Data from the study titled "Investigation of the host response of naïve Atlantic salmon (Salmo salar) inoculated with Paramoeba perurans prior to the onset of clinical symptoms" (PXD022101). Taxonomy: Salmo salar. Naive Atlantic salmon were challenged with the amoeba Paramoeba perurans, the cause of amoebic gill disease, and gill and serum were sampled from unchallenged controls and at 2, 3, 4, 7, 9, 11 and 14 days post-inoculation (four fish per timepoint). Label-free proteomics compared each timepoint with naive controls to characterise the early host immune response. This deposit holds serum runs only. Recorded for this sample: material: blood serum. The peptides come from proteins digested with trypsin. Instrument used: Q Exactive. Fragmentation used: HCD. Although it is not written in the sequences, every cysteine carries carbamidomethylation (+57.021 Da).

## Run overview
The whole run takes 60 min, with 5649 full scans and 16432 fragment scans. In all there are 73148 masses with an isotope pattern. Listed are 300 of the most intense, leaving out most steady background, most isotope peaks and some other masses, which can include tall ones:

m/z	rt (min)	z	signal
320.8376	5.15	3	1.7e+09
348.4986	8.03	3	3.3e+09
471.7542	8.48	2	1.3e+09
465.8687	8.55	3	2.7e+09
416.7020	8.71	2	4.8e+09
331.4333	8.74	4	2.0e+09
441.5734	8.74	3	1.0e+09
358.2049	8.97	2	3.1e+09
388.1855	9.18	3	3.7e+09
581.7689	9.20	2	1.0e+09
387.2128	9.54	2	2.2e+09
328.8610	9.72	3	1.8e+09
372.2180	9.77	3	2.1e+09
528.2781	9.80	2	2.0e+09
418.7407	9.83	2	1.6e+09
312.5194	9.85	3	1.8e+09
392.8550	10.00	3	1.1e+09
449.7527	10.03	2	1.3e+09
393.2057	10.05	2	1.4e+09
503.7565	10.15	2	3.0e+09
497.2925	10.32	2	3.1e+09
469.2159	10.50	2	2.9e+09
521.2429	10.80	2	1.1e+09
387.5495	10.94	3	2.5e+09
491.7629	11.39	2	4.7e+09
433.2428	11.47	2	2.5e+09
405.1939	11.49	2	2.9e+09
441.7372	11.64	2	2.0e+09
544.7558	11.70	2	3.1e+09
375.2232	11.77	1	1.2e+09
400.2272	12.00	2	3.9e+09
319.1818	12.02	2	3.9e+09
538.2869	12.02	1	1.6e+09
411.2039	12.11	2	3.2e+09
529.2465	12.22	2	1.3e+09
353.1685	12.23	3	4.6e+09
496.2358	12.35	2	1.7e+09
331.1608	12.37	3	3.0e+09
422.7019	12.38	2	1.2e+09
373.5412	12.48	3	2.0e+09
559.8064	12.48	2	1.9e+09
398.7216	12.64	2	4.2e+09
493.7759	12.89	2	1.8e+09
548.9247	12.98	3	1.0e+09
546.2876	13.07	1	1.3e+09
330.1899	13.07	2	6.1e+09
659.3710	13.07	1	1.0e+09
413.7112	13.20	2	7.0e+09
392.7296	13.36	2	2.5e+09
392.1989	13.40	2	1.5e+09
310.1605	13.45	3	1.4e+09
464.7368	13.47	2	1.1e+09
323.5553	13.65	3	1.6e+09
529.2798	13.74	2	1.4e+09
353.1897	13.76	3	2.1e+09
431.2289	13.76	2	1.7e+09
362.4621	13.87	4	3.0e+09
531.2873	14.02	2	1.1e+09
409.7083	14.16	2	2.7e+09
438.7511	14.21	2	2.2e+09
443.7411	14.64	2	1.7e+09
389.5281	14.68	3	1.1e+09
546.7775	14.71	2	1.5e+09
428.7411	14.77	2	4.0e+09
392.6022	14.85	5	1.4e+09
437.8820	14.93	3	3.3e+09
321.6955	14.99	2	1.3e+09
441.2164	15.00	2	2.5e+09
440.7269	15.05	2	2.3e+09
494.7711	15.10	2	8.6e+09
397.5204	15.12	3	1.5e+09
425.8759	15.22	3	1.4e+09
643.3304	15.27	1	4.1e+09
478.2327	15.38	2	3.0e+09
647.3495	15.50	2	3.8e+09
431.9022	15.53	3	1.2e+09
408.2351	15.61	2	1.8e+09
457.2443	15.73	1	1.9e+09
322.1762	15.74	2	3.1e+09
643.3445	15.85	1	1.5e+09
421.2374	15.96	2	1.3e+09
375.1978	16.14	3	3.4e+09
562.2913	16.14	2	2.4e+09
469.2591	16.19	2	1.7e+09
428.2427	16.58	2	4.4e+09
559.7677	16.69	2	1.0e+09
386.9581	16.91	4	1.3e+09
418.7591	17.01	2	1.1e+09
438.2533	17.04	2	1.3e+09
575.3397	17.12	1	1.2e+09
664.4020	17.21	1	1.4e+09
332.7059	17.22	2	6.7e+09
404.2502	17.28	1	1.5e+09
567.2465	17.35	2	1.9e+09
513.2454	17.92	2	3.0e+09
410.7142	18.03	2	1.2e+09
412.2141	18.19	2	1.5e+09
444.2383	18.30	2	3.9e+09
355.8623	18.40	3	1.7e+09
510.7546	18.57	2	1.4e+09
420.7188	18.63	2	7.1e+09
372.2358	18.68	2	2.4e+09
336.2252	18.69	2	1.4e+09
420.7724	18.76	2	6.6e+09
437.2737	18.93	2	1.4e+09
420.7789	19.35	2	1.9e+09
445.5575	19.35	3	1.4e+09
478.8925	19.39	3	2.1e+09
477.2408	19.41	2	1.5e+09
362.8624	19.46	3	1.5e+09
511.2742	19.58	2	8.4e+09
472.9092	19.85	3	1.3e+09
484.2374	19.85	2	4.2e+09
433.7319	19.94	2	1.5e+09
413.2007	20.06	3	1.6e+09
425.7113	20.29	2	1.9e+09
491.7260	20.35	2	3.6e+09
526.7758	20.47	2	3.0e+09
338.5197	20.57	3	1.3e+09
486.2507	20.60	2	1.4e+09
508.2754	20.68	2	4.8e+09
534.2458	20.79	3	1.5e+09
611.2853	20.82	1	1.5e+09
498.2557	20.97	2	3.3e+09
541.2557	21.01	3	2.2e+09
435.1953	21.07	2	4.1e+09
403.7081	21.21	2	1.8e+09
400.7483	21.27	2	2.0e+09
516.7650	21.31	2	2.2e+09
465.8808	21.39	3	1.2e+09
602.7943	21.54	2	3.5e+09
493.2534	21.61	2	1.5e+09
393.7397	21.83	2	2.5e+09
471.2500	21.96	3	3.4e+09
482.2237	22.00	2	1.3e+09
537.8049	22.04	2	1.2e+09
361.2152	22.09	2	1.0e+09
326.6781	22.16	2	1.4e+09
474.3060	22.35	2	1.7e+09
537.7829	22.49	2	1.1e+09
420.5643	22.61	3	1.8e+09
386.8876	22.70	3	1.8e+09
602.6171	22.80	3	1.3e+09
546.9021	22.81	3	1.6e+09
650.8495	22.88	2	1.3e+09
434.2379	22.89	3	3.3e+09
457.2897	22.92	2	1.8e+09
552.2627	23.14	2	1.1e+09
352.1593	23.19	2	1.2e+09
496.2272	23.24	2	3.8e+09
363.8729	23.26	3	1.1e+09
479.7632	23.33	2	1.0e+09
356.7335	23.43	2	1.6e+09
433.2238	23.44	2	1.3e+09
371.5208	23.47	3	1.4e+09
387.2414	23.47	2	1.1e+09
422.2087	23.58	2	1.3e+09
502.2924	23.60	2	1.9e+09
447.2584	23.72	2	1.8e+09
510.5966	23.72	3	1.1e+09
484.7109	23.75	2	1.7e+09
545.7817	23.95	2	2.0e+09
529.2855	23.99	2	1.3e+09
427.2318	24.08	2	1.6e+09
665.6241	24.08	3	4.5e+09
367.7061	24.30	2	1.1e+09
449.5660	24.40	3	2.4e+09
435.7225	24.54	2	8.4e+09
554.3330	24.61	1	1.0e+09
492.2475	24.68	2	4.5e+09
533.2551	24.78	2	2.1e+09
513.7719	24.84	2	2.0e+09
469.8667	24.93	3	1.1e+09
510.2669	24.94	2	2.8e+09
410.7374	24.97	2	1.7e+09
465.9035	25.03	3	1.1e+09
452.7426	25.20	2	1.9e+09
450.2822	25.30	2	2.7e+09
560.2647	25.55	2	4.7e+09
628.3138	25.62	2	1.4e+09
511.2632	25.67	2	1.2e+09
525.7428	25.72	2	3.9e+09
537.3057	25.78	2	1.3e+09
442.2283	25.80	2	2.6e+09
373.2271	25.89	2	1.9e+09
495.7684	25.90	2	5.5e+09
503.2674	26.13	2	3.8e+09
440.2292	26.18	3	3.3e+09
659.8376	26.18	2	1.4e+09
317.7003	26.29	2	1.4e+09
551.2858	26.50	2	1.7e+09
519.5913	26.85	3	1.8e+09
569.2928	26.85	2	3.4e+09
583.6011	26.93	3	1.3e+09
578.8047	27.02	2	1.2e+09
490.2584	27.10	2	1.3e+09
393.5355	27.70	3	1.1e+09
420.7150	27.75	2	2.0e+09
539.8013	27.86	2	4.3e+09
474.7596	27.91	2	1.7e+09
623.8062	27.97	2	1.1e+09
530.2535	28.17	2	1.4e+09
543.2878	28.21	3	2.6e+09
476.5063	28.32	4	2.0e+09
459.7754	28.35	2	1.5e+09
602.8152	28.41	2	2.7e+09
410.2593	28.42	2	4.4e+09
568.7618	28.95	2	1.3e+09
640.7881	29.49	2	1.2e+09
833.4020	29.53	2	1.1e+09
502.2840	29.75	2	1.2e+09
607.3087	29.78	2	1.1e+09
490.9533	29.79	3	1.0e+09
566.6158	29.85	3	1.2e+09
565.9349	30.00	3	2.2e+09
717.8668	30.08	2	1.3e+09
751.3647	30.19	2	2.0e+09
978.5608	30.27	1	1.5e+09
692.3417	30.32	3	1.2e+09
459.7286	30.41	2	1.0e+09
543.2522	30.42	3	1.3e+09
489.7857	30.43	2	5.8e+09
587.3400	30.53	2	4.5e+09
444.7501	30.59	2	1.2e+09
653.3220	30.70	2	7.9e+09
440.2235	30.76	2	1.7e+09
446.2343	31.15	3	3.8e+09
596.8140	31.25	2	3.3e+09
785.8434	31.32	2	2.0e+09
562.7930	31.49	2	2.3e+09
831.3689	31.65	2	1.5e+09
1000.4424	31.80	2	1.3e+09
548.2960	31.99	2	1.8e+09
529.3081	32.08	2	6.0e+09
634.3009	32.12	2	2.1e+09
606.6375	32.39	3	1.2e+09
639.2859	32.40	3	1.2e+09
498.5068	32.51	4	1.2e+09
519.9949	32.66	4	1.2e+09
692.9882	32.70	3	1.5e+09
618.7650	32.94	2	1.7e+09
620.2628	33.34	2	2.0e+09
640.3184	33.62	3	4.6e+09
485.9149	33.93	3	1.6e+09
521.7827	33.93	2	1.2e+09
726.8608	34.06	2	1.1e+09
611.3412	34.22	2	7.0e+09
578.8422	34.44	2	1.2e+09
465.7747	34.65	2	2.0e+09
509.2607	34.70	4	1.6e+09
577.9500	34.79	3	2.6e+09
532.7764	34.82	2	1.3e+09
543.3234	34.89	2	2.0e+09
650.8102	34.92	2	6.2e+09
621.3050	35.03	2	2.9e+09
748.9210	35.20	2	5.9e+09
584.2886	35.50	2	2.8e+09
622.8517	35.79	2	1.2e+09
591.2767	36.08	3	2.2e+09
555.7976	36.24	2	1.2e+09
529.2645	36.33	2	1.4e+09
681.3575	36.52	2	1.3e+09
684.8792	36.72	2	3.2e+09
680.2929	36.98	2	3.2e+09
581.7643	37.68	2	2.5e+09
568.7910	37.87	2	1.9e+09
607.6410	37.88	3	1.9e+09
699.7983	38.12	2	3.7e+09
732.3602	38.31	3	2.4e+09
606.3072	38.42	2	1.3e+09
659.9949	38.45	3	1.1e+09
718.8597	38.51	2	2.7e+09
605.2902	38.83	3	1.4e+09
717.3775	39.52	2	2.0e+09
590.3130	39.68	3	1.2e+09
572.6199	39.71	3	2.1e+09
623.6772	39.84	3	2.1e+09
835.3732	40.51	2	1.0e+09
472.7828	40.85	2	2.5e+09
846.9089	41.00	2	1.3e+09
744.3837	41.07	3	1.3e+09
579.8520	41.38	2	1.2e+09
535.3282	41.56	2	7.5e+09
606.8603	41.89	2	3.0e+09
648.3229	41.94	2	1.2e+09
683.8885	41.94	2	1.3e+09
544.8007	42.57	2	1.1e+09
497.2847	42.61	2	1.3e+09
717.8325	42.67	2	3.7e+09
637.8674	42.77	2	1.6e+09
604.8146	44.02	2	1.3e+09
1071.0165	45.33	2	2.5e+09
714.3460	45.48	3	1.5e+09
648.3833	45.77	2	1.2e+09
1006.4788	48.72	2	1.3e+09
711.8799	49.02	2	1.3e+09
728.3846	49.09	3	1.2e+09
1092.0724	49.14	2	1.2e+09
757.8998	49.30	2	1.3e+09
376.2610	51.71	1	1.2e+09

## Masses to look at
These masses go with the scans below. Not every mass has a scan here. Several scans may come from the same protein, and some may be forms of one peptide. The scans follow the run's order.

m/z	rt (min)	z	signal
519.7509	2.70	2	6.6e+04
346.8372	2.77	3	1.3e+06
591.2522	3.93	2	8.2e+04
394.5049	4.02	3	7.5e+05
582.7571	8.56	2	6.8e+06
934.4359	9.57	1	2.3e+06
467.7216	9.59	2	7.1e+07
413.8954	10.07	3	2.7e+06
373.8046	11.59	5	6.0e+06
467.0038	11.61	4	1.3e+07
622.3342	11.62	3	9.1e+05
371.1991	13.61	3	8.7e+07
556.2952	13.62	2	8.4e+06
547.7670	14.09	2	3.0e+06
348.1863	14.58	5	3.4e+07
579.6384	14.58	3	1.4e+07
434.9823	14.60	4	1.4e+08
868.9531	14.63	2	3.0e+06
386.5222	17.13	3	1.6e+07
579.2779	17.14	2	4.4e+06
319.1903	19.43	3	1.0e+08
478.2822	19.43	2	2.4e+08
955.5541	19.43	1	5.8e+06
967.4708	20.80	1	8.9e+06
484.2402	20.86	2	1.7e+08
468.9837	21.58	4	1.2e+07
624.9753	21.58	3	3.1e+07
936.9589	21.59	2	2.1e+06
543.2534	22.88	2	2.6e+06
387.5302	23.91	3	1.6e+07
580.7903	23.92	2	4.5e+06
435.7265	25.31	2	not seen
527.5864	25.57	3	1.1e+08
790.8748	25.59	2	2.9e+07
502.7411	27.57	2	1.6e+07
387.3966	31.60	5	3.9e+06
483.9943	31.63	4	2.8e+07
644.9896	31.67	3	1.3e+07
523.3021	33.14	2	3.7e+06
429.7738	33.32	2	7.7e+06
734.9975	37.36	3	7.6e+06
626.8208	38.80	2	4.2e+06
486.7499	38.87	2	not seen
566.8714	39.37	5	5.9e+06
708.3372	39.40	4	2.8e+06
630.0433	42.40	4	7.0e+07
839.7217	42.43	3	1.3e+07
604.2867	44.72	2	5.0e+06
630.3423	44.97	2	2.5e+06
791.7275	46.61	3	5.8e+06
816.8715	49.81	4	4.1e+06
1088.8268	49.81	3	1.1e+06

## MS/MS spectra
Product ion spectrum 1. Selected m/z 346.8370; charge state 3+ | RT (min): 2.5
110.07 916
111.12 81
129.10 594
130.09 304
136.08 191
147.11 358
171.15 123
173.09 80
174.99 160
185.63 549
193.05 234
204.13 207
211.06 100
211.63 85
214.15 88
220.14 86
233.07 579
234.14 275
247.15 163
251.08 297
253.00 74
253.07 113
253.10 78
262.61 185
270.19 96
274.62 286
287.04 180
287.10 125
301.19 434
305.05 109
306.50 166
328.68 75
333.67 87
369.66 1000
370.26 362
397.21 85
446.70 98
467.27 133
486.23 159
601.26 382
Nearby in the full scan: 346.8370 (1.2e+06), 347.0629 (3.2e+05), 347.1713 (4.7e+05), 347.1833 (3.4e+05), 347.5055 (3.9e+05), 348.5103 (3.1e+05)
Candidates:
* HDDRVDPGK, 98%
Protein: ferroxidase (cp, A0A1S3KL83)
Ions assigned:
y1	147.11
y2	204.13
y3	301.19
b2	253.10
b4²⁺	262.61
b6²⁺	369.66
b8²⁺	446.70
y1-H2O	129.10
y1-NH3	130.09
int(DDRV)	486.23
imm H	110.07

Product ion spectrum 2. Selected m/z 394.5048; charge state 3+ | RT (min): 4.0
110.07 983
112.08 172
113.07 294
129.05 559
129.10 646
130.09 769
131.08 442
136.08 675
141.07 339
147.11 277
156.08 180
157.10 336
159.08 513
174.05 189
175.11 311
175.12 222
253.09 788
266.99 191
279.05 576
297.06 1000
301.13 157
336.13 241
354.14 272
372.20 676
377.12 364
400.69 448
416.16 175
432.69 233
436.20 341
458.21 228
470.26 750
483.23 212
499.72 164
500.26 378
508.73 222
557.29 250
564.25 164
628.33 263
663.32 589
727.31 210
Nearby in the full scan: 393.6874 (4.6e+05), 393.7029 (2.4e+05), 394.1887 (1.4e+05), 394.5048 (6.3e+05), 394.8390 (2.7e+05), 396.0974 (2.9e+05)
Candidates:
* TTDHYQGGM[Oxidation]R, 99%
Protein: ferroxidase (cp, A0A1S3KL83)
Ions assigned:
y1	175.12
y4	436.20
y5	564.25
y6	727.31
y7²⁺	432.69
y4-CH4SO	372.20
y6-CH4SO	663.32
y7-CH4SO²⁺	400.69
a2	175.11
imm H	110.07
imm Y	136.08

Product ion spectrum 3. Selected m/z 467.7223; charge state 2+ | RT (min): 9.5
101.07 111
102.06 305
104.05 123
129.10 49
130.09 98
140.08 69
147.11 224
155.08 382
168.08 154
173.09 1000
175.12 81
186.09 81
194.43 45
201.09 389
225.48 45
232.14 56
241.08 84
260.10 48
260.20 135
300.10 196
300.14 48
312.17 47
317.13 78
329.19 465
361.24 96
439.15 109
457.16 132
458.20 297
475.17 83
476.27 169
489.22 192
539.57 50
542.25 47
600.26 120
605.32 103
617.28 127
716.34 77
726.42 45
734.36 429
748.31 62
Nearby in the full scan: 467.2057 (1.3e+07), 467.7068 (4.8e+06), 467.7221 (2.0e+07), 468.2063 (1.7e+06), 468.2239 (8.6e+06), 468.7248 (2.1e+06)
Candidates:
* AEEEDTIK, 98%
Protein: ferroxidase (cp, A0A1S3KL83)
Ions assigned:
y1	147.11
y2	260.20
y3	361.24
y4	476.27
y5	605.32
y6	734.36
b2	201.09
y1-H2O	129.10
y1-NH3	130.09
y6-H2O	716.34
a2	173.09
int(EEDT)	475.17
imm E	102.06

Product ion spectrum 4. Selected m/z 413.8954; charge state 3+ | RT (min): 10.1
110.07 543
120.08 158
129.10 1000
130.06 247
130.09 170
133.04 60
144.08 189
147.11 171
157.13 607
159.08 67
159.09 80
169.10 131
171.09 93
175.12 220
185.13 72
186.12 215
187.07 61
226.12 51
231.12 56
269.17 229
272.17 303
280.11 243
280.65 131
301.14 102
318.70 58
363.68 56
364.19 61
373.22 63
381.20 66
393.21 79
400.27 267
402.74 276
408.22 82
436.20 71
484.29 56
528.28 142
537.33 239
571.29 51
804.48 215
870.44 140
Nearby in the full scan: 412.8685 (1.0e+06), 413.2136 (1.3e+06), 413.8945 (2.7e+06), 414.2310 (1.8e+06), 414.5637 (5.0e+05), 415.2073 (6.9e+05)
Candidates:
* KCFPAVHKPR, 99%
Protein: ferroxidase (cp, A0A1S3KL83)
Ions assigned:
y1	175.12
y2	272.17
y3	400.27
y4	537.33
y4²⁺	269.17
y5²⁺	318.70
y7	804.48
y7²⁺	402.74
b3	436.20
precursor-NH3³⁺	408.22
imm H	110.07
imm F	120.08
imm C(cam)	133.04

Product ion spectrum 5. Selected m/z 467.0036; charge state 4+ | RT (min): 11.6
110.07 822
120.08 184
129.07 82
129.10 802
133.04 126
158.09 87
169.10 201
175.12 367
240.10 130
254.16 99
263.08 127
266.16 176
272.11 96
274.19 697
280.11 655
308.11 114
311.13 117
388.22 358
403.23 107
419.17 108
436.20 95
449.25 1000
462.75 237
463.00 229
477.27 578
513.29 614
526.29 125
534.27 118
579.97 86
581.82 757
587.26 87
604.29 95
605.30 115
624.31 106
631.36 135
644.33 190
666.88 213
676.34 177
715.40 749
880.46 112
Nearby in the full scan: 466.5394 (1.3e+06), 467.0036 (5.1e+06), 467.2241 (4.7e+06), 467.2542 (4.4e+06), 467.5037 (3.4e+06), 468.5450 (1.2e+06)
Relative to scan 4, the neutral mass is about 625.32 Da heavier. Recurring here: scan 4's b3 and y1. Moved by the same mass, divided by the ion's charge: that scan's y4²⁺ to 581.82 (y10²⁺ here), y5²⁺ to 631.36 (y11²⁺ here), y7²⁺ to 715.40 (y13²⁺ here).
Candidates:
* KCFPAVHKPRPSGEVR, 99%
Protein: ferroxidase (cp, A0A1S3KL83)
Ions assigned:
y1	175.12
y2	274.19
y3	403.23
y6	644.33
y8²⁺	449.25
y9²⁺	513.29
y10²⁺	581.82
y10³⁺	388.22
y11²⁺	631.36
y12²⁺	666.88
y13²⁺	715.40
y13³⁺	477.27
y14³⁺	526.29
b3	436.20
b5	604.29
y1-NH3	158.09
y8-NH3	880.46
b2-NH3	272.11
b3-NH3	419.17
b5-NH3	587.26
precursor-NH3⁴⁺	462.75
int(PA)	169.10
int(PR)	254.16
int(HK)	266.16
int(CF-CO)	280.11
int(CF)	308.11
int(PRPSGE)	624.31
imm H	110.07
imm F	120.08
imm C(cam)	133.04
precursor-NH3⁴⁺ isotope	463.00

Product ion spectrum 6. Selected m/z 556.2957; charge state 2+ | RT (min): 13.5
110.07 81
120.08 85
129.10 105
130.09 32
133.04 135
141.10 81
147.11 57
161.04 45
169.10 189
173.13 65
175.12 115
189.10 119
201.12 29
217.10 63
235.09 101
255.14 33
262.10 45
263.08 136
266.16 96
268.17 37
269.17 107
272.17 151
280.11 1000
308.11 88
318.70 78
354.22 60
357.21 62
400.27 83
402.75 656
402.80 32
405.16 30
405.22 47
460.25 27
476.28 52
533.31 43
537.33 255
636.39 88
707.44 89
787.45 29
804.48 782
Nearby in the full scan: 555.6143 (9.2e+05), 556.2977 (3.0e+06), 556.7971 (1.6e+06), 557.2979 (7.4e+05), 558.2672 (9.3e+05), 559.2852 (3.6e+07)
Against scan 4, this peptide measures about 128.09 Da lighter. Recurring here: scan 4's y1, y2, y3, y4, y4²⁺, y5²⁺, y7 and y7²⁺. Shifted by that mass: scan 4's b3 to 308.11 (b2 here).
Candidates:
* CFPAVHKPR, 99%
Protein: ferroxidase (cp, A0A1S3KL83)
Ions assigned:
y1	175.12
y2	272.17
y3	400.27
y4	537.33
y4²⁺	269.17
y5	636.39
y5²⁺	318.70
y6	707.44
y6²⁺	354.22
y7	804.48
y7²⁺	402.75
y8²⁺	476.28
b2	308.11
b3	405.16
y2-NH3	255.14
y7-NH3	787.45
a1	133.04
a2	280.11
int(PA-CO)	141.10
int(PA)	169.10
int(HK)	266.16
int(PAV)	268.17
int(PAVH)	405.22
imm H	110.07
imm F	120.08

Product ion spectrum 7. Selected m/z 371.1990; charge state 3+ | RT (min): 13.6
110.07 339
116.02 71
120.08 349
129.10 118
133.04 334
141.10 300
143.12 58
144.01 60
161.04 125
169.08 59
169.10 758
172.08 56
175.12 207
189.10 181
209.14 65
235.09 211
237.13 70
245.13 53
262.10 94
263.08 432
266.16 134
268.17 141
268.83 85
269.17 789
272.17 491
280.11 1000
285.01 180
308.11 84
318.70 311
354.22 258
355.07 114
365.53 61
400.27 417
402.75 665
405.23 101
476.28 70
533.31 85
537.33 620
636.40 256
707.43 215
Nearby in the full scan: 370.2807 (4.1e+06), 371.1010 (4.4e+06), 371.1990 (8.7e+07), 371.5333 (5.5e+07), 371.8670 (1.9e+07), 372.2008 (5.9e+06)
The same neutral mass as scan 6, at another charge and at about the same time. Shared peaks include that scan's y4, y4²⁺, y5, y5²⁺, y6, y6²⁺, y7²⁺ and y8²⁺.
Candidates:
* CFPAVHKPR, 99%
Protein: ferroxidase (cp, A0A1S3KL83)
Ions assigned:
y1	175.12
y2	272.17
y3	400.27
y4	537.33
y4²⁺	269.17
y5	636.40
y5²⁺	318.70
y6	707.43
y6²⁺	354.22
y7²⁺	402.75
y7³⁺	268.83
y8²⁺	476.28
b2	308.11
a1	133.04
a2	280.11
int(PA-CO)	141.10
int(PA)	169.10
int(VH-CO)	209.14
int(VH)	237.13
int(FP)	245.13
int(HK)	266.16
int(PAV)	268.17
int(PAVH)	405.23
imm H	110.07
imm F	120.08

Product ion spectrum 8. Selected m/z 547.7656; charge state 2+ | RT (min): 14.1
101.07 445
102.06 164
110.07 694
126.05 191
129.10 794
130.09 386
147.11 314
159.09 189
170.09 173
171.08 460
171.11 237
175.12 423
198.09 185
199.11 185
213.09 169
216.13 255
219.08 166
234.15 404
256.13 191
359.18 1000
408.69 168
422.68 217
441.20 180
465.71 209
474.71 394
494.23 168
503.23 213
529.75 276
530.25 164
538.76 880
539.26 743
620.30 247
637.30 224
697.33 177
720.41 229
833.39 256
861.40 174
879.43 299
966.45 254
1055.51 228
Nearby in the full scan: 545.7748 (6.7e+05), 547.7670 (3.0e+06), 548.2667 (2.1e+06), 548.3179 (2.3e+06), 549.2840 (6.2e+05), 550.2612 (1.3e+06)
Candidates:
* SRDGGKEMSK, 25%
* QSEIMLHSK with a sodium ion in place of a proton (+21.982 Da) (unlocalised), 25%
The fragments do not clearly separate these candidates.
Ions assigned under the best match:
y1	147.11
y2	234.15
y4	494.23
b9²⁺	474.71
y1-H2O	129.10
y1-NH3	130.09
y2-H2O	216.13
b8-NH3²⁺	422.68
b9-H2O²⁺	465.71
precursor-H2O²⁺	538.76
precursor-NH3²⁺	539.26
imm E	102.06

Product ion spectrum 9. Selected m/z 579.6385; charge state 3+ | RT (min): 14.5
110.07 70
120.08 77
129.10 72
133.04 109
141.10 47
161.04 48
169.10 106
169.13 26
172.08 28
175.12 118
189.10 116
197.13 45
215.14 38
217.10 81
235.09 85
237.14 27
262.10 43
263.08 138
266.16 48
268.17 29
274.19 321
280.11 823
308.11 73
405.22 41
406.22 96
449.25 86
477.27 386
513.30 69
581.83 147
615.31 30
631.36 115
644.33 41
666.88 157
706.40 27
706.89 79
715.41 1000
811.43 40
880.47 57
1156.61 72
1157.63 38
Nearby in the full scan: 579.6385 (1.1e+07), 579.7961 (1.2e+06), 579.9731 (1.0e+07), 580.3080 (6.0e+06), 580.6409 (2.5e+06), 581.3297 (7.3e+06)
Against scan 5, the neutral mass is about 128.09 Da lighter. Shared peaks include scan 5's y6, y8²⁺, y9²⁺, y10²⁺, y11²⁺, y12²⁺, y13²⁺ and y13³⁺. Shifted by that mass: scan 5's b3 to 308.11 (b2 here).
Candidates:
* CFPAVHKPRPSGEVR, 99%
Protein: ferroxidase (cp, A0A1S3KL83)
Ions assigned:
y1	175.12
y2	274.19
y6	644.33
y8²⁺	449.25
y9²⁺	513.30
y10²⁺	581.83
y11²⁺	631.36
y12²⁺	666.88
y13²⁺	715.41
y13³⁺	477.27
b2	308.11
y8-NH3	880.47
y13-H2O²⁺	706.40
y13-NH3²⁺	706.89
a1	133.04
a2	280.11
int(PA-CO)	141.10
int(PA)	169.10
int(VH)	237.14
int(HK)	266.16
int(PAV)	268.17
int(PAVH)	405.22
imm H	110.07
imm F	120.08

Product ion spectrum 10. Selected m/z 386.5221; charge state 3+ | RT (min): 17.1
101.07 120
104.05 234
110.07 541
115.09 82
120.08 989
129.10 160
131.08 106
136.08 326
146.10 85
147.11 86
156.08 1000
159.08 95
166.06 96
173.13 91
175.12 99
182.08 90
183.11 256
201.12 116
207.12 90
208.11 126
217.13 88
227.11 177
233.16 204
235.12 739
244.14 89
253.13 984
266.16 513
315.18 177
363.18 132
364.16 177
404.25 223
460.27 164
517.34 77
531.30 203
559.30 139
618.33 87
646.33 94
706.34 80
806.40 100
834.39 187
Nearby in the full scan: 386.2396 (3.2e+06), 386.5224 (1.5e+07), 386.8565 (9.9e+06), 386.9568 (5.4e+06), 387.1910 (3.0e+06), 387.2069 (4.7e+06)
Candidates:
* ASRPFSMQPH, 99%
Protein: ferroxidase (cp, A0A1S3KL83)
Ions assigned:
y1	156.08
y2	253.13
b2	159.08
b3	315.18
b5	559.30
b6	646.33
y2-H2O	235.12
y3-H2O	363.18
y3-NH3	364.16
a2	131.08
a5	531.30
a6	618.33
int(SR)	244.14
imm Q	101.07
imm M	104.05
imm H	110.07
imm F	120.08

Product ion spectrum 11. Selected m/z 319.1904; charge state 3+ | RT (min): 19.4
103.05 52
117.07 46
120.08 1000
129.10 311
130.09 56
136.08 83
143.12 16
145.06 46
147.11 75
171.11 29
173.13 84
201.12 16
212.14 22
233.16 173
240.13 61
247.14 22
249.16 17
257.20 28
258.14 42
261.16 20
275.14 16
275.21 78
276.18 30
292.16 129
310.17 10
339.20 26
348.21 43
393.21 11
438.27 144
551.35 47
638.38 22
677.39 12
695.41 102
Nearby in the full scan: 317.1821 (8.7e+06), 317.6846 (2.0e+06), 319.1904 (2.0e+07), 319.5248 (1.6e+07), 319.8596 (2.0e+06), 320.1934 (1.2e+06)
Candidates:
* FIGSIYKK, 99%
Protein: ferroxidase (cp, A0A1S3KL83)
Ions assigned:
y1	147.11
y2	275.21
y3	438.27
y4	551.35
y4²⁺	276.18
y5	638.38
y6	695.41
y6²⁺	348.21
b2	261.16
y1-H2O	129.10
y1-NH3	130.09
y2-H2O	257.20
y6-H2O	677.39
y6-H2O²⁺	339.20
a2	233.16
int(GS-CO)	117.07
int(IG-CO)	143.12
int(GS)	145.06
int(IG)	171.11
int(SI-CO)	173.13
int(SI)	201.12
int(IGS-H2O)	240.13
int(IGS)	258.14
int(YK)	292.16
imm F	120.08
imm Y	136.08

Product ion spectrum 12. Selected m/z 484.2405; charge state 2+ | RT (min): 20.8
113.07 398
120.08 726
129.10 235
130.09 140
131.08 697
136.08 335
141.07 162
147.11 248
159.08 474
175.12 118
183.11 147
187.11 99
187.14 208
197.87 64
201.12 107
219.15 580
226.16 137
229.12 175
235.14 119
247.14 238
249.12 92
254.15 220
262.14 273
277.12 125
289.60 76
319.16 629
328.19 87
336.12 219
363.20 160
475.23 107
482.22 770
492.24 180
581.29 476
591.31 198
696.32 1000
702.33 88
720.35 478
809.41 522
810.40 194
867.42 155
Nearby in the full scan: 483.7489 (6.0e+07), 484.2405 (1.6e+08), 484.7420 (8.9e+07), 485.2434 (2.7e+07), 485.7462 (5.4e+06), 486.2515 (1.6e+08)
Candidates:
* GTLDVYGDK, 99%
Protein: ferroxidase (cp, A0A1S3KL83)
Ions assigned:
y1	147.11
y2	262.14
y3	319.16
y4	482.22
y5	581.29
y6	696.32
y7	809.41
b2	159.08
y1-H2O	129.10
y1-NH3	130.09
b2-H2O	141.07
b3-H2O	254.15
a2	131.08
precursor-H2O²⁺	475.23
int(LD-CO)	201.12
int(LD)	229.12
int(LDV)	328.19
int(YGD)	336.12
imm Y	136.08

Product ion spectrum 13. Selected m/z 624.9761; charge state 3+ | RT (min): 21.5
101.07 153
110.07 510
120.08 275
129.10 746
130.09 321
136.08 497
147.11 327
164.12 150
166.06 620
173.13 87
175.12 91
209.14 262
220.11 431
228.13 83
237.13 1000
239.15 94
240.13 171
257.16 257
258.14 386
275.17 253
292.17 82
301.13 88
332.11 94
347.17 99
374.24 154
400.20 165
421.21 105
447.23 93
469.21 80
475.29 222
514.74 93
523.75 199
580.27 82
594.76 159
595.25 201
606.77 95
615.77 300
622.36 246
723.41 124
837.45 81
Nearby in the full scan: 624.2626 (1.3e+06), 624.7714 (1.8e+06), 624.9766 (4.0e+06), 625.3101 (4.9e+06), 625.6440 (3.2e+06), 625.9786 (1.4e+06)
Candidates:
* VHYKEYTDNTFTVQK, 99%
Protein: ferroxidase (cp, A0A1S3KL83)
Ions assigned:
y1	147.11
y2	275.17
y3	374.24
y4	475.29
y5	622.36
y7	837.45
b2	237.13
b3	400.20
y1-H2O	129.10
y1-NH3	130.09
y2-H2O	257.16
y2-NH3	258.14
a2	209.14
int(VQ)	228.13
int(YK)	292.17
int(HY)	301.13
int(YKE)	421.21
imm Q	101.07
imm H	110.07
imm F	120.08
imm Y	136.08

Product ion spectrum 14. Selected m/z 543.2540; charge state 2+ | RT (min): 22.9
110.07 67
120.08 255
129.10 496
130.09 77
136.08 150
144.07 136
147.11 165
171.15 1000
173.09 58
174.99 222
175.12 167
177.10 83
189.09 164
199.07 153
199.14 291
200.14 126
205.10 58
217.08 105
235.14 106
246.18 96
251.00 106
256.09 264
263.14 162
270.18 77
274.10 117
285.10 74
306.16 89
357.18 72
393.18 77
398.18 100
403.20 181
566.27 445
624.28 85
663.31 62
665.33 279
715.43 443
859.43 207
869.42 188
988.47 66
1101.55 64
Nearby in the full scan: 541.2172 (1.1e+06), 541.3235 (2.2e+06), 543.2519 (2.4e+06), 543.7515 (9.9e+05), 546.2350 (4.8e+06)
Candidates:
* DTGFVYGGNR, 99%
Protein: Glycogen debranching enzyme (LOC106599117, A0A1S3QZX8)
Ions assigned:
y1	175.12
y4	403.20
y5	566.27
y6	665.33
y8	869.42
b2	217.08
b3	274.10
b2-H2O	199.07
b3-H2O	256.09
a2	189.09
imm F	120.08
imm Y	136.08

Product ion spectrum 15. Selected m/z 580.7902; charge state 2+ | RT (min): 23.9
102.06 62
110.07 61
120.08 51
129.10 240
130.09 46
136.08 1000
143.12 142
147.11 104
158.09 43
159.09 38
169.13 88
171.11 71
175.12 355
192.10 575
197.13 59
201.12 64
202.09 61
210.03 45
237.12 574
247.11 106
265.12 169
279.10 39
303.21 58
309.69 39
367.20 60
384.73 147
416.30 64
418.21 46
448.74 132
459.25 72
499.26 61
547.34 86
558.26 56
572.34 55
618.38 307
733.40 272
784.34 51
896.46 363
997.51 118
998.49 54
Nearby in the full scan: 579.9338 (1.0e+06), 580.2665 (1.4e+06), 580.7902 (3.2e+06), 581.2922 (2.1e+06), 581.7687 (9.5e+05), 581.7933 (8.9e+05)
Candidates:
* YTYDAMLKR, 99%
Protein: Ependymin (EPD, B9ELZ0)
Ions assigned:
y1	175.12
y2	303.21
y3	416.30
y4	547.34
y5	618.38
y5²⁺	309.69
y6	733.40
y6²⁺	367.20
y7	896.46
y7²⁺	448.74
y8	997.51
y8²⁺	499.26
b2	265.12
y1-NH3	158.09
b2-H2O	247.11
a2	237.12
int(YD)	279.10
imm Y	136.08

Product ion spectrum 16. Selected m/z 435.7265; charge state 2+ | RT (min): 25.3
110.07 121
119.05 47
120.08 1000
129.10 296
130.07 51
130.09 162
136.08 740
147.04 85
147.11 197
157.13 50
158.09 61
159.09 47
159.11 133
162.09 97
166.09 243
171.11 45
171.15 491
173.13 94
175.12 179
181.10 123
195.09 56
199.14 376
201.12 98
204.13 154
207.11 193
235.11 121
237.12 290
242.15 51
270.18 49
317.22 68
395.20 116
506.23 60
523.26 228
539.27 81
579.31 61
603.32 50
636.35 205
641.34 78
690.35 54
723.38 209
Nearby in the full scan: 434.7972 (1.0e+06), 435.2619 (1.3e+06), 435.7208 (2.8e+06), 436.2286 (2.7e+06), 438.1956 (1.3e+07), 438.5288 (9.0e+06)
Candidates:
* FSIQYGR, 98%
Protein: Cathepsin D (CATD, B5X234)
Ions assigned:
y1	175.12
y3	395.20
y4	523.26
y5	636.35
y6	723.38
b2	235.11
y1-NH3	158.09
a2	207.11
int(SI-CO)	173.13
int(SI)	201.12
int(IQ)	242.15
imm F	120.08
imm Y	136.08

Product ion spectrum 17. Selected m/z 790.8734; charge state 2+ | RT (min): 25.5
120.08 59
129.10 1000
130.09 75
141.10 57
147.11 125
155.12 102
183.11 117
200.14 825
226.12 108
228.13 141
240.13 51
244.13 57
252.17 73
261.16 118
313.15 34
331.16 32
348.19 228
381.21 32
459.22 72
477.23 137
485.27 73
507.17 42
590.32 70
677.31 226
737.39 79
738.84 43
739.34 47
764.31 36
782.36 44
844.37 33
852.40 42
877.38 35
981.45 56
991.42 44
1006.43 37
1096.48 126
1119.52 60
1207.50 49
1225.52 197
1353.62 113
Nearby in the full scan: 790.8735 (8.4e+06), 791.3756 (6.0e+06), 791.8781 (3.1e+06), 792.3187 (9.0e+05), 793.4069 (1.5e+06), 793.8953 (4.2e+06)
Candidates:
* NIKEDEDFIESNK, 99%
Protein: ferroxidase (cp, A0A1S3KL83)
Ions assigned:
y1	147.11
y2	261.16
y3	348.19
y4	477.23
y5	590.32
y6	737.39
y7	852.40
y8	981.45
y9	1096.48
y10	1225.52
y11	1353.62
y11²⁺	677.31
b2	228.13
b4	485.27
b7	844.37
y1-H2O	129.10
y1-NH3	130.09
y2-NH3	244.13
y3-NH3	331.16
y4-H2O	459.22
a2	200.14
precursor-NH3²⁺	782.36
int(DEDF)	507.17
imm F	120.08

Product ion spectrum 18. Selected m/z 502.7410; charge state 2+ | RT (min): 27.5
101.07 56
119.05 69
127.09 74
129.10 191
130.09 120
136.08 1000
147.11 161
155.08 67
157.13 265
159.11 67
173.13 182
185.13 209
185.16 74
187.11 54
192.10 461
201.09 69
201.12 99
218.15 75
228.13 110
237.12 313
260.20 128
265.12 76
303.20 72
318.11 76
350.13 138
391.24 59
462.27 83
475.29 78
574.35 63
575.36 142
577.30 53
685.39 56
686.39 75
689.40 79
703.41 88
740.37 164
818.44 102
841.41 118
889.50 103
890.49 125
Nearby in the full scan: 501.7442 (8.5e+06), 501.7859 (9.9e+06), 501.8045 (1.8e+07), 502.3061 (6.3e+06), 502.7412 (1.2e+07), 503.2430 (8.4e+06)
Compared with scan 15, the neutral mass is about 156.10 Da lighter. Shared peaks include scan 15's b2. Shifted by that mass: that scan's y2 to 147.11 (y1 here), y3 to 260.20 (y2 here), y4 to 391.24 (y3 here), y5 to 462.27 (y4 here), y6 to 577.30 (y5 here).
Candidates:
* YTYDAMLK, 99%
Protein: Ependymin (EPD, B9ELZ0)
Ions assigned:
y1	147.11
y2	260.20
y3	391.24
y4	462.27
y5	577.30
y6	740.37
y7	841.41
b2	265.12
y1-H2O	129.10
y1-NH3	130.09
a2	237.12
int(DAM)	318.11
int(YDA)	350.13
imm Y	136.08

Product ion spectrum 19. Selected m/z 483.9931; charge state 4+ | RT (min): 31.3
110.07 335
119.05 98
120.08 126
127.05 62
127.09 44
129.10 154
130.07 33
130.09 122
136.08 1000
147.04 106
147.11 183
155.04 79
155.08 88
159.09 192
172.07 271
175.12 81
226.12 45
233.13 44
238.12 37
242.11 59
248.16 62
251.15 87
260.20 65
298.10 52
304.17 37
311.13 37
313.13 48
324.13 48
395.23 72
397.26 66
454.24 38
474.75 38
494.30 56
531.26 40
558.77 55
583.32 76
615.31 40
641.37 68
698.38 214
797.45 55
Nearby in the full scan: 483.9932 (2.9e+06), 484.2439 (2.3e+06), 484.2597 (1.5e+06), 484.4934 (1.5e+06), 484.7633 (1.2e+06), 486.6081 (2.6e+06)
Candidates:
* YPGSWLLHCHVADHIK, 90%
Protein: ferroxidase (cp, A0A1S3KL83)
Ions assigned:
y1	147.11
y2	260.20
y3	397.26
y5	583.32
y9²⁺	558.77
y10²⁺	615.31
y1-H2O	129.10
y1-NH3	130.09
a2	233.13
int(PG-CO)	127.09
int(PG)	155.08
int(PGS)	242.11
int(LH)	251.15
int(HC)	298.10
int(ADH)	324.13
imm H	110.07
imm Y	136.08
imm W	159.09

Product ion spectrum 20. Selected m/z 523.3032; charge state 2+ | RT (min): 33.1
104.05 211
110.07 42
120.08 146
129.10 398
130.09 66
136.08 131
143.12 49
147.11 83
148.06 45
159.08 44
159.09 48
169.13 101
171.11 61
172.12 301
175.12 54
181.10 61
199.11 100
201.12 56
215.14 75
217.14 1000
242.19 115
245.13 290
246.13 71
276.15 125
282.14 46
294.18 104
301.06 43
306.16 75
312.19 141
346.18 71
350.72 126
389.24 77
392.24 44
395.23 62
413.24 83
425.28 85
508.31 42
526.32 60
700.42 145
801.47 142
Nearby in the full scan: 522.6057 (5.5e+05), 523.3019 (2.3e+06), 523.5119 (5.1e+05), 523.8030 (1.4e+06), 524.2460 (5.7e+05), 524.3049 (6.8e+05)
Candidates:
* MITPTILKE, 99%
Protein: Guanidinoacetate N-methyltransferase (gamt, A0A1S3MNT5)
Ions assigned:
y1	148.06
y2	276.15
y3	389.24
y6	700.42
y6²⁺	350.72
y7	801.47
b2	245.13
b3	346.18
y7-H2O²⁺	392.24
a2	217.14
int(TP-CO)	171.11
int(TP-H2O)	181.10
int(TP)	199.11
int(IT)	215.14
int(LK)	242.19
int(ITP-H2O)	294.18
int(ITP)	312.19
int(ITPT)	413.24
int(PTIL)	425.28
imm M	104.05

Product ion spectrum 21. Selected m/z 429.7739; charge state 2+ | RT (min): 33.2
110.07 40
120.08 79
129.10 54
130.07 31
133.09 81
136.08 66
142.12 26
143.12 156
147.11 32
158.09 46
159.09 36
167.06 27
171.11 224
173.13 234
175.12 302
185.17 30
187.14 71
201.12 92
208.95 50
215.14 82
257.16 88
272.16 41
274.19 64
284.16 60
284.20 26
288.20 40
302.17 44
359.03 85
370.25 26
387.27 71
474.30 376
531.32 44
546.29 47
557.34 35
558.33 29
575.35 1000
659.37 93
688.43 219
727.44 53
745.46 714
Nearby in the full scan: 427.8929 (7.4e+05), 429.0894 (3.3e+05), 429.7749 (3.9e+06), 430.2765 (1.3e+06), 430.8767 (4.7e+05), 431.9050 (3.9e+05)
Candidates:
* LGITSLVR, 99%
Protein: Glycogen debranching enzyme (LOC106599117, A0A1S3QZX8)
Ions assigned:
y1	175.12
y2	274.19
y3	387.27
y4	474.30
y5	575.35
y6	688.43
y7	745.46
b2	171.11
b3	284.20
y1-NH3	158.09
y2-NH3	257.16
y3-NH3	370.25
y5-H2O	557.34
y5-NH3	558.33
y7-H2O	727.44
a2	143.12
int(SL-CO)	173.13
int(IT-CO)	187.14
int(SL)	201.12
int(IT)	215.14
int(GIT)	272.16
int(ITS-H2O)	284.16
int(ITS)	302.17

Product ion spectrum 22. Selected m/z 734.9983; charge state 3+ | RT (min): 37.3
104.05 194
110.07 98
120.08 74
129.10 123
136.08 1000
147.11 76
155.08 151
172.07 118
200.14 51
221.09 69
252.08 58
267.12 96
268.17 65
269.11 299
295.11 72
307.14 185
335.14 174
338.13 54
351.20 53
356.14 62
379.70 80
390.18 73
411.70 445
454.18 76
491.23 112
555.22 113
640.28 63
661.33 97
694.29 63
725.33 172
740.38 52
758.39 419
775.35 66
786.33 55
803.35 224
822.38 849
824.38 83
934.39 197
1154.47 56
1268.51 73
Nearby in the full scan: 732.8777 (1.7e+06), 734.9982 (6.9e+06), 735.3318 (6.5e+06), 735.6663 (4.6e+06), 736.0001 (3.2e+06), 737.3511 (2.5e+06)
Candidates:
* MHSINGYMYGNLPGLTM[Oxidation]CK, 99%
Protein: ferroxidase (cp, A0A1S3KL83)
Ions assigned:
y1	147.11
y2	307.14
y3	454.18
y4	555.22
y6	725.33
y7	822.38
y7²⁺	411.70
b2	269.11
b3	356.14
b6	640.28
b7	803.35
b8	934.39
b10	1154.47
b11	1268.51
y1-H2O	129.10
y3-CH4SO	390.18
y4-CH4SO	491.23
y6-CH4SO	661.33
y7-CH4SO	758.39
y7-CH4SO²⁺	379.70
b3-H2O	338.13
b7-NH3	786.33
a7	775.35
int(PG)	155.08
int(NG)	172.07
int(GY)	221.09
int(YM-CO)	267.12
int(LPG)	268.17
int(YM)	295.11
int(NGY)	335.14
imm M	104.05
imm H	110.07
imm Y	136.08

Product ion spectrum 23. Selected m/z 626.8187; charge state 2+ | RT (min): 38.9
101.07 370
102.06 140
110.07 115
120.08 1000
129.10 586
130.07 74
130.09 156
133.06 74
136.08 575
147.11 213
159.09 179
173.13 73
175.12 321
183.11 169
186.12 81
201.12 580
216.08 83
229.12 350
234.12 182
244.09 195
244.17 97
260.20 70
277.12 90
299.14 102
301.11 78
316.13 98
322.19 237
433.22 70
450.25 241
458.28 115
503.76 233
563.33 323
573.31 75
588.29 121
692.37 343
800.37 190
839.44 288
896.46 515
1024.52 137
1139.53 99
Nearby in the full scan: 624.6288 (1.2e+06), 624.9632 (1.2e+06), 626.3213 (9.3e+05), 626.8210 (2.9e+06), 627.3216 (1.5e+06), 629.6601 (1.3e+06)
Candidates:
* LDQGFELQFR, 99%
Protein: Glycogen debranching enzyme (LOC106599117, A0A1S3QZX8)
Ions assigned:
y1	175.12
y2	322.19
y3	450.25
y4	563.33
y5	692.37
y6	839.44
y7	896.46
y8	1024.52
y9	1139.53
b2	229.12
y3-NH3	433.22
y8-H2O²⁺	503.76
a2	201.12
int(DQ)	244.09
int(FE)	277.12
int(DQG)	301.11
imm Q	101.07
imm E	102.06
imm F	120.08

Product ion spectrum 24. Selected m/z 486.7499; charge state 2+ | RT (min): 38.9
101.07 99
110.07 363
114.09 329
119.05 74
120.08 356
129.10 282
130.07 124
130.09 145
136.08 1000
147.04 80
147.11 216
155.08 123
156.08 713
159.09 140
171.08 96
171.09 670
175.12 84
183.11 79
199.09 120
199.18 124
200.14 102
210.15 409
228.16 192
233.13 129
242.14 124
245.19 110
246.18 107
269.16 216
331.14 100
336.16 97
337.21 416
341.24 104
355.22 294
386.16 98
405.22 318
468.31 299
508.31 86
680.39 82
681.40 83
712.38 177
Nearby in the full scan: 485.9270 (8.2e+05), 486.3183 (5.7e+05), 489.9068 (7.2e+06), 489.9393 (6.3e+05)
Candidates:
* YPGSWLLH, 95%
Protein: ferroxidase (cp, A0A1S3KL83)
Ions assigned:
y1	156.08
y2	269.16
y6	712.38
y7²⁺	405.22
a2	233.13
int(GSW)	331.14
imm H	110.07
imm Y	136.08
imm W	159.09

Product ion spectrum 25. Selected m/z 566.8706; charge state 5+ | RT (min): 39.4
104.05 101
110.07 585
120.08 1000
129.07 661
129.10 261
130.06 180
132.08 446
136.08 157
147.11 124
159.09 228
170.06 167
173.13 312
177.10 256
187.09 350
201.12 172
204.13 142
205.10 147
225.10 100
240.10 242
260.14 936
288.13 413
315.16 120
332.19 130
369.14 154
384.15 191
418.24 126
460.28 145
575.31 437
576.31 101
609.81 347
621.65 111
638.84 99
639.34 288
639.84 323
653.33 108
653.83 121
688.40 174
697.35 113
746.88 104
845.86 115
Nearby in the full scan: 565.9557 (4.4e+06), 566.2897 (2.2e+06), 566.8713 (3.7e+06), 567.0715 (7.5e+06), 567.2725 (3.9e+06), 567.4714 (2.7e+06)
Candidates:
* TWEQEMYHGLIHSPGNDFIDKQGK, 90%
Protein: ferroxidase (cp, A0A1S3KL83)
Ions assigned:
y1	147.11
y2	204.13
y3	332.19
y4	460.28
y5	575.31
y6	688.40
y7²⁺	418.24
y11²⁺	609.81
y12²⁺	653.33
y17³⁺	621.65
b2	288.13
y1-H2O	129.10
y3-NH3	315.16
a2	260.14
int(HS)	225.10
int(PGND)	384.15
imm M	104.05
imm H	110.07
imm F	120.08
imm Y	136.08
imm W	159.09
y12²⁺ isotope	653.83

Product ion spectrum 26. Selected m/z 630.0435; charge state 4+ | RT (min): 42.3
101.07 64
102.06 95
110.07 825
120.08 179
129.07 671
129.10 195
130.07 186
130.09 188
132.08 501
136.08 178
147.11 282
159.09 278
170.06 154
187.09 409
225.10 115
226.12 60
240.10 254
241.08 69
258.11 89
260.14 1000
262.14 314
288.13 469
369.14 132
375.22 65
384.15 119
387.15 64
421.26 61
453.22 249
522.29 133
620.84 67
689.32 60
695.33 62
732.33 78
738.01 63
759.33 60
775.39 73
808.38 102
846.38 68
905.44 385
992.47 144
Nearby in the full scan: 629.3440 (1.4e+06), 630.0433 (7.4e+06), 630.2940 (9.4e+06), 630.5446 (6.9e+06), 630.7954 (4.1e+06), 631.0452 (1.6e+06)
Against scan 25, this peptide measures about 313.17 Da lighter. Recurring here: that scan's b2 and y1. Shifted by that mass, divided by the ion's charge: scan 25's y5 to 262.14 (y2 here), y6 to 375.22 (y3 here), y11²⁺ to 453.22 (y8²⁺ here).
Candidates:
* TWEQEMYHGLIHSPGNDFIDK, 90%
Protein: ferroxidase (cp, A0A1S3KL83)
Ions assigned:
y1	147.11
y2	262.14
y3	375.22
y4	522.29
y7	808.38
y8	905.44
y8²⁺	453.22
y9	992.47
y14²⁺	775.39
b2	288.13
y1-H2O	129.10
y1-NH3	130.09
a2	260.14
int(HS)	225.10
int(EQ-H2O)	240.10
int(EQ)	258.11
int(EQE-H2O)	369.14
int(PGND)	384.15
int(EQE)	387.15
int(HGLI)	421.26
imm Q	101.07
imm E	102.06
imm H	110.07
imm F	120.08
imm Y	136.08
imm W	159.09

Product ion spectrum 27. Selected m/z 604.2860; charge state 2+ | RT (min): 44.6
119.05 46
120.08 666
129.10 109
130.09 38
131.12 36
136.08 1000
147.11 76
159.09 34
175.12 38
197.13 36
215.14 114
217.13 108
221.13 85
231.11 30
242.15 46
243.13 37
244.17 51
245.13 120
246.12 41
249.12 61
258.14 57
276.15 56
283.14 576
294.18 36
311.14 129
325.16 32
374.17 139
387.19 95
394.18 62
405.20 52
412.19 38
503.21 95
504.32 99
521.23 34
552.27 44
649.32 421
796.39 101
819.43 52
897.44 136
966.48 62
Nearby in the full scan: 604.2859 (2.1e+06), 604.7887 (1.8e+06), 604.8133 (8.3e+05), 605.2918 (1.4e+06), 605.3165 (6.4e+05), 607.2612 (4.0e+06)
Candidates:
* YFTFPFEEK, 99%
Protein: Glycogen debranching enzyme (LOC106599117, A0A1S3QZX8)
Ions assigned:
y1	147.11
y2	276.15
y3	405.20
y4	552.27
y5	649.32
y5²⁺	325.16
y6	796.39
y7	897.44
b2	311.14
b3	412.19
y1-H2O	129.10
y1-NH3	130.09
y2-H2O	258.14
y3-H2O	387.19
b3-H2O	394.18
a2	283.14
int(FP-CO)	217.13
int(FT-CO)	221.13
int(FT-H2O)	231.11
int(FP)	245.13
int(FT)	249.12
int(PFE)	374.17
int(PFEE)	503.21
imm F	120.08
imm Y	136.08

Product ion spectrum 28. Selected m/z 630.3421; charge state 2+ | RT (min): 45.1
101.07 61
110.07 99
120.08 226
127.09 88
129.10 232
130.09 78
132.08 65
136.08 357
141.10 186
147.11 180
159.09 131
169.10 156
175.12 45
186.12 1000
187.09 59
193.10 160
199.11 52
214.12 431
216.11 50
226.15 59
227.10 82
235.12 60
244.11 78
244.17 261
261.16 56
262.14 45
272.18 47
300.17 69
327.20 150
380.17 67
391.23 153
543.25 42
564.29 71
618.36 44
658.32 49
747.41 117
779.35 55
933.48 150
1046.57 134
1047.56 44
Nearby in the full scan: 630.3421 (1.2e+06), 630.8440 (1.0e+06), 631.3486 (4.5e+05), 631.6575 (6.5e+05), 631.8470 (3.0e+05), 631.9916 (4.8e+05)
Candidates:
* NVLWEQVFPK, 99%
Protein: Glycogen debranching enzyme (LOC106599117, A0A1S3QZX8)
Ions assigned:
y1	147.11
y2	244.17
y3	391.23
y5	618.36
y6	747.41
y7	933.48
y8	1046.57
b2	214.12
b3	327.20
y1-H2O	129.10
y1-NH3	130.09
y2-H2O	226.15
a2	186.12
int(LW-CO)	272.18
int(LW)	300.17
int(WEQV)	543.25
imm Q	101.07
imm F	120.08
imm W	159.09

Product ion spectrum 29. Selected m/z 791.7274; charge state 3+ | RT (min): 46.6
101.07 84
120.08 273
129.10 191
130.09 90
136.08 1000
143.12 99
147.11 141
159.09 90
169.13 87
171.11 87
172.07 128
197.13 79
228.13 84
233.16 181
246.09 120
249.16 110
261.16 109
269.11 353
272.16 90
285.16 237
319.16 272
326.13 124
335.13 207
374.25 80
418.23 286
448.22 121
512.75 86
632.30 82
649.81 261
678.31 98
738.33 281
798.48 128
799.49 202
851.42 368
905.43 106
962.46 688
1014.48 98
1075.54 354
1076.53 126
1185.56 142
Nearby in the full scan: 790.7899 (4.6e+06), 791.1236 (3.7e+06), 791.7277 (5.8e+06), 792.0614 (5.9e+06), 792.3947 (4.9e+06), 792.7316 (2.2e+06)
Candidates:
* MHGINGQLYGNLLGLNMEVGDK, 99%
Protein: ferroxidase (cp, A0A1S3KL83)
Ions assigned:
y1	147.11
y3	319.16
y4	418.23
y6	678.31
y8	905.43
y9	962.46
y10	1075.54
b2	269.11
b3	326.13
b7	738.33
b8	851.42
b9	1014.48
b11	1185.56
b12²⁺	649.81
y1-H2O	129.10
y1-NH3	130.09
int(GI-CO)	143.12
int(GI)	171.11
int(NG)	172.07
int(IN)	228.13
int(NM)	246.09
int(GIN)	285.16
int(YGN)	335.13
int(LYGN)	448.22
imm Q	101.07
imm Y	136.08

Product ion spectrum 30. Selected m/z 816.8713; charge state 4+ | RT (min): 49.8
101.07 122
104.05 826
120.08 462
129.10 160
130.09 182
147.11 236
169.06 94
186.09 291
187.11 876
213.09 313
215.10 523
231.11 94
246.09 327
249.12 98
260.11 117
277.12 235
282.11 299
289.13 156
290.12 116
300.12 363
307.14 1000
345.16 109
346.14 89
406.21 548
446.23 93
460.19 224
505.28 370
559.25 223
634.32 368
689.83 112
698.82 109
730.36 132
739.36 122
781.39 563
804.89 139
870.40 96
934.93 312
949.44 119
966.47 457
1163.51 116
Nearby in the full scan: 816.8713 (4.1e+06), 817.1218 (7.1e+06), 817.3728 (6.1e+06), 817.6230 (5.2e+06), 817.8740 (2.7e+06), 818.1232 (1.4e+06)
Candidates:
* DVMNVFPHISHTVMMEPDSMGQFEVVCK, 99%
Protein: ferroxidase (cp, A0A1S3KL83)
Ions assigned:
y1	147.11
y2	307.14
y3	406.21
y4	505.28
y5	634.32
y6	781.39
y8	966.47
b2	215.10
b3	346.14
b4	460.19
b5	559.25
b12²⁺	689.83
b13²⁺	739.36
b14²⁺	804.89
b15²⁺	870.40
b16²⁺	934.93
y1-H2O	129.10
y1-NH3	130.09
y2-H2O	289.13
y2-NH3	290.12
y7-H2O²⁺	446.23
y8-NH3	949.44
b13-H2O²⁺	730.36
a2	187.11
int(GQ)	186.09
int(PD)	213.09
int(MN)	246.09
int(FE-CO)	249.12
int(VC)	260.11
int(FE)	277.12
int(PDS-H2O)	282.11
int(PDS)	300.12
int(VMN)	345.16
imm Q	101.07
imm M	104.05
imm F	120.08

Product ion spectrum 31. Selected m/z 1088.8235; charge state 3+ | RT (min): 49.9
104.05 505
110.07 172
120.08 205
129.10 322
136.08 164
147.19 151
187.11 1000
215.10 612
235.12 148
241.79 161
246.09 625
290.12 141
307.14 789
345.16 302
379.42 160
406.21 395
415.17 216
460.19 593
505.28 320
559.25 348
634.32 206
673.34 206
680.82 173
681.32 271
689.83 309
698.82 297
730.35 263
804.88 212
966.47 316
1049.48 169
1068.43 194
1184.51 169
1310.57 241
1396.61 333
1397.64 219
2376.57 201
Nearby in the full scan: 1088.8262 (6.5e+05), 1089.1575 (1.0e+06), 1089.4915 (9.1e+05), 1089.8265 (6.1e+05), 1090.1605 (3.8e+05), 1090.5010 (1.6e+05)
The same neutral mass as scan 30, in a different charge state and at about the same time. Shared peaks include that scan's b5, b12²⁺, b14²⁺, y2, y3, y4, y5 and y8.
Candidates:
* DVMNVFPHISHTVMMEPDSMGQFEVVCK, 90%
Protein: ferroxidase (cp, A0A1S3KL83)
Ions assigned:
y2	307.14
y3	406.21
y4	505.28
y5	634.32
y8	966.47
y12	1396.61
y12²⁺	698.82
b2	215.10
b4	460.19
b5	559.25
b12²⁺	689.83
b14²⁺	804.88
y1-H2O	129.10
y2-NH3	290.12
b12-H2O²⁺	680.82
b12-NH3²⁺	681.32
b13-H2O²⁺	730.35
a2	187.11
int(PH)	235.12
int(MN)	246.09
int(VMN)	345.16
int(PHISHT)	673.34
imm M	104.05
imm H	110.07
imm F	120.08

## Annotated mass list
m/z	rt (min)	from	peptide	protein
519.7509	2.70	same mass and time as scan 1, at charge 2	HDDRVDPGK	ferroxidase (A0A1S3KL83)
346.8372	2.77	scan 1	HDDRVDPGK	ferroxidase (A0A1S3KL83)
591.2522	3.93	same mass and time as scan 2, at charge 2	TTDHYQGGM[Oxidation]R	ferroxidase (A0A1S3KL83)
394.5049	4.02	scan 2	TTDHYQGGM[Oxidation]R	ferroxidase (A0A1S3KL83)
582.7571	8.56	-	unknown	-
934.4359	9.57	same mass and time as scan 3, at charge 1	AEEEDTIK	ferroxidase (A0A1S3KL83)
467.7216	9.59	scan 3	AEEEDTIK	ferroxidase (A0A1S3KL83)
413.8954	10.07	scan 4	KCFPAVHKPR	ferroxidase (A0A1S3KL83)
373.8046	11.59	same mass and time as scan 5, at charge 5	KCFPAVHKPRPSGEVR	ferroxidase (A0A1S3KL83)
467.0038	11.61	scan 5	KCFPAVHKPRPSGEVR	ferroxidase (A0A1S3KL83)
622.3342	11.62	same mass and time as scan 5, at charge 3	KCFPAVHKPRPSGEVR	ferroxidase (A0A1S3KL83)
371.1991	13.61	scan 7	CFPAVHKPR	ferroxidase (A0A1S3KL83)
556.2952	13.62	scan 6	CFPAVHKPR	ferroxidase (A0A1S3KL83)
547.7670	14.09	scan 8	SRDGGKEMSK (only a guess)	-
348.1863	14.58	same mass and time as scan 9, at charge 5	CFPAVHKPRPSGEVR	ferroxidase (A0A1S3KL83)
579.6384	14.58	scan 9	CFPAVHKPRPSGEVR	ferroxidase (A0A1S3KL83)
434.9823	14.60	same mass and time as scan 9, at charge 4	CFPAVHKPRPSGEVR	ferroxidase (A0A1S3KL83)
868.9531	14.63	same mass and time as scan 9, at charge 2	CFPAVHKPRPSGEVR	ferroxidase (A0A1S3KL83)
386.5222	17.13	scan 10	ASRPFSMQPH	ferroxidase (A0A1S3KL83)
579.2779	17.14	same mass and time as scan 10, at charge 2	ASRPFSMQPH	ferroxidase (A0A1S3KL83)
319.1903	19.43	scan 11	FIGSIYKK	ferroxidase (A0A1S3KL83)
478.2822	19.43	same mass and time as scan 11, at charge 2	FIGSIYKK	ferroxidase (A0A1S3KL83)
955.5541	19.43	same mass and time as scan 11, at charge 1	FIGSIYKK	ferroxidase (A0A1S3KL83)
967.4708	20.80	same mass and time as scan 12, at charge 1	GTLDVYGDK	ferroxidase (A0A1S3KL83)
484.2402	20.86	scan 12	GTLDVYGDK	ferroxidase (A0A1S3KL83)
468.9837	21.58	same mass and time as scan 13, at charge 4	VHYKEYTDNTFTVQK	ferroxidase (A0A1S3KL83)
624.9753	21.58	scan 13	VHYKEYTDNTFTVQK	ferroxidase (A0A1S3KL83)
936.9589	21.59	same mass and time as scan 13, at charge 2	VHYKEYTDNTFTVQK	ferroxidase (A0A1S3KL83)
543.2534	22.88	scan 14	DTGFVYGGNR	Glycogen debranching enzyme (A0A1S3QZX8)
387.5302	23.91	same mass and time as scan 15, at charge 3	YTYDAMLKR	EPD
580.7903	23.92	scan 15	YTYDAMLKR	EPD
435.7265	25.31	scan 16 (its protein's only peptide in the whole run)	FSIQYGR	CATD (rests on one peptide)
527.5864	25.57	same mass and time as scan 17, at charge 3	NIKEDEDFIESNK	ferroxidase (A0A1S3KL83)
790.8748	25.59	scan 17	NIKEDEDFIESNK	ferroxidase (A0A1S3KL83)
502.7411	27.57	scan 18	YTYDAMLK	EPD
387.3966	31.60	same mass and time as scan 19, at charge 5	YPGSWLLHCHVADHIK	ferroxidase (A0A1S3KL83)
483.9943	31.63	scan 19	YPGSWLLHCHVADHIK	ferroxidase (A0A1S3KL83)
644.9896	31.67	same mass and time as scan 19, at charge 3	YPGSWLLHCHVADHIK	ferroxidase (A0A1S3KL83)
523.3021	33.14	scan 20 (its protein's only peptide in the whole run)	MITPTILKE	gamt (rests on one peptide)
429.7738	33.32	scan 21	LGITSLVR	Glycogen debranching enzyme (A0A1S3QZX8)
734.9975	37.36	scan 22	MHSINGYMYGNLPGLTM[Oxidation]CK	ferroxidase (A0A1S3KL83)
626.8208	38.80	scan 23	LDQGFELQFR	Glycogen debranching enzyme (A0A1S3QZX8)
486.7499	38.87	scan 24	YPGSWLLH	ferroxidase (A0A1S3KL83)
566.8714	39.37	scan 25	TWEQEMYHGLIHSPGNDFIDKQGK	ferroxidase (A0A1S3KL83)
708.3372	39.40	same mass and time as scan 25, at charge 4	TWEQEMYHGLIHSPGNDFIDKQGK	ferroxidase (A0A1S3KL83)
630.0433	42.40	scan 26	TWEQEMYHGLIHSPGNDFIDK	ferroxidase (A0A1S3KL83)
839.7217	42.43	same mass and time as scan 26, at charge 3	TWEQEMYHGLIHSPGNDFIDK	ferroxidase (A0A1S3KL83)
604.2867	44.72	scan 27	YFTFPFEEK	Glycogen debranching enzyme (A0A1S3QZX8)
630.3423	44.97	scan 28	NVLWEQVFPK	Glycogen debranching enzyme (A0A1S3QZX8)
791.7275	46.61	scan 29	MHGINGQLYGNLLGLNMEVGDK	ferroxidase (A0A1S3KL83)
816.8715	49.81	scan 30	DVMNVFPHISHTVMMEPDSMGQFEVVCK	ferroxidase (A0A1S3KL83)
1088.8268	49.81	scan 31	DVMNVFPHISHTVMMEPDSMGQFEVVCK	ferroxidase (A0A1S3KL83)

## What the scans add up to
- Scans 1, 2, 3, 4, 5, 6, 7, 9, 10, 11, 12, 13, 17, 19, 22, 24, 25, 26, 29, 30 and 31: 19 peptides of ferroxidase (cp, A0A1S3KL83). These scans cover residues 148-156, 206-214, 400-415, 465-479, 497-504, 511-520, 674-692, 727-764, 804-835, 1000-1034 and 1088-1103 of its 1122 residues.
- Scans 14, 21, 23, 27 and 28: 5 peptides of Glycogen debranching enzyme (LOC106599117, A0A1S3QZX8). These scans cover residues 26-35, 288-297, 432-440, 574-581 and 1250-1259 of its 1538 residues.
- Scans 15 and 18: 2 peptides of Ependymin (EPD, B9ELZ0). These scans cover residues 45-53 of its 217 residues.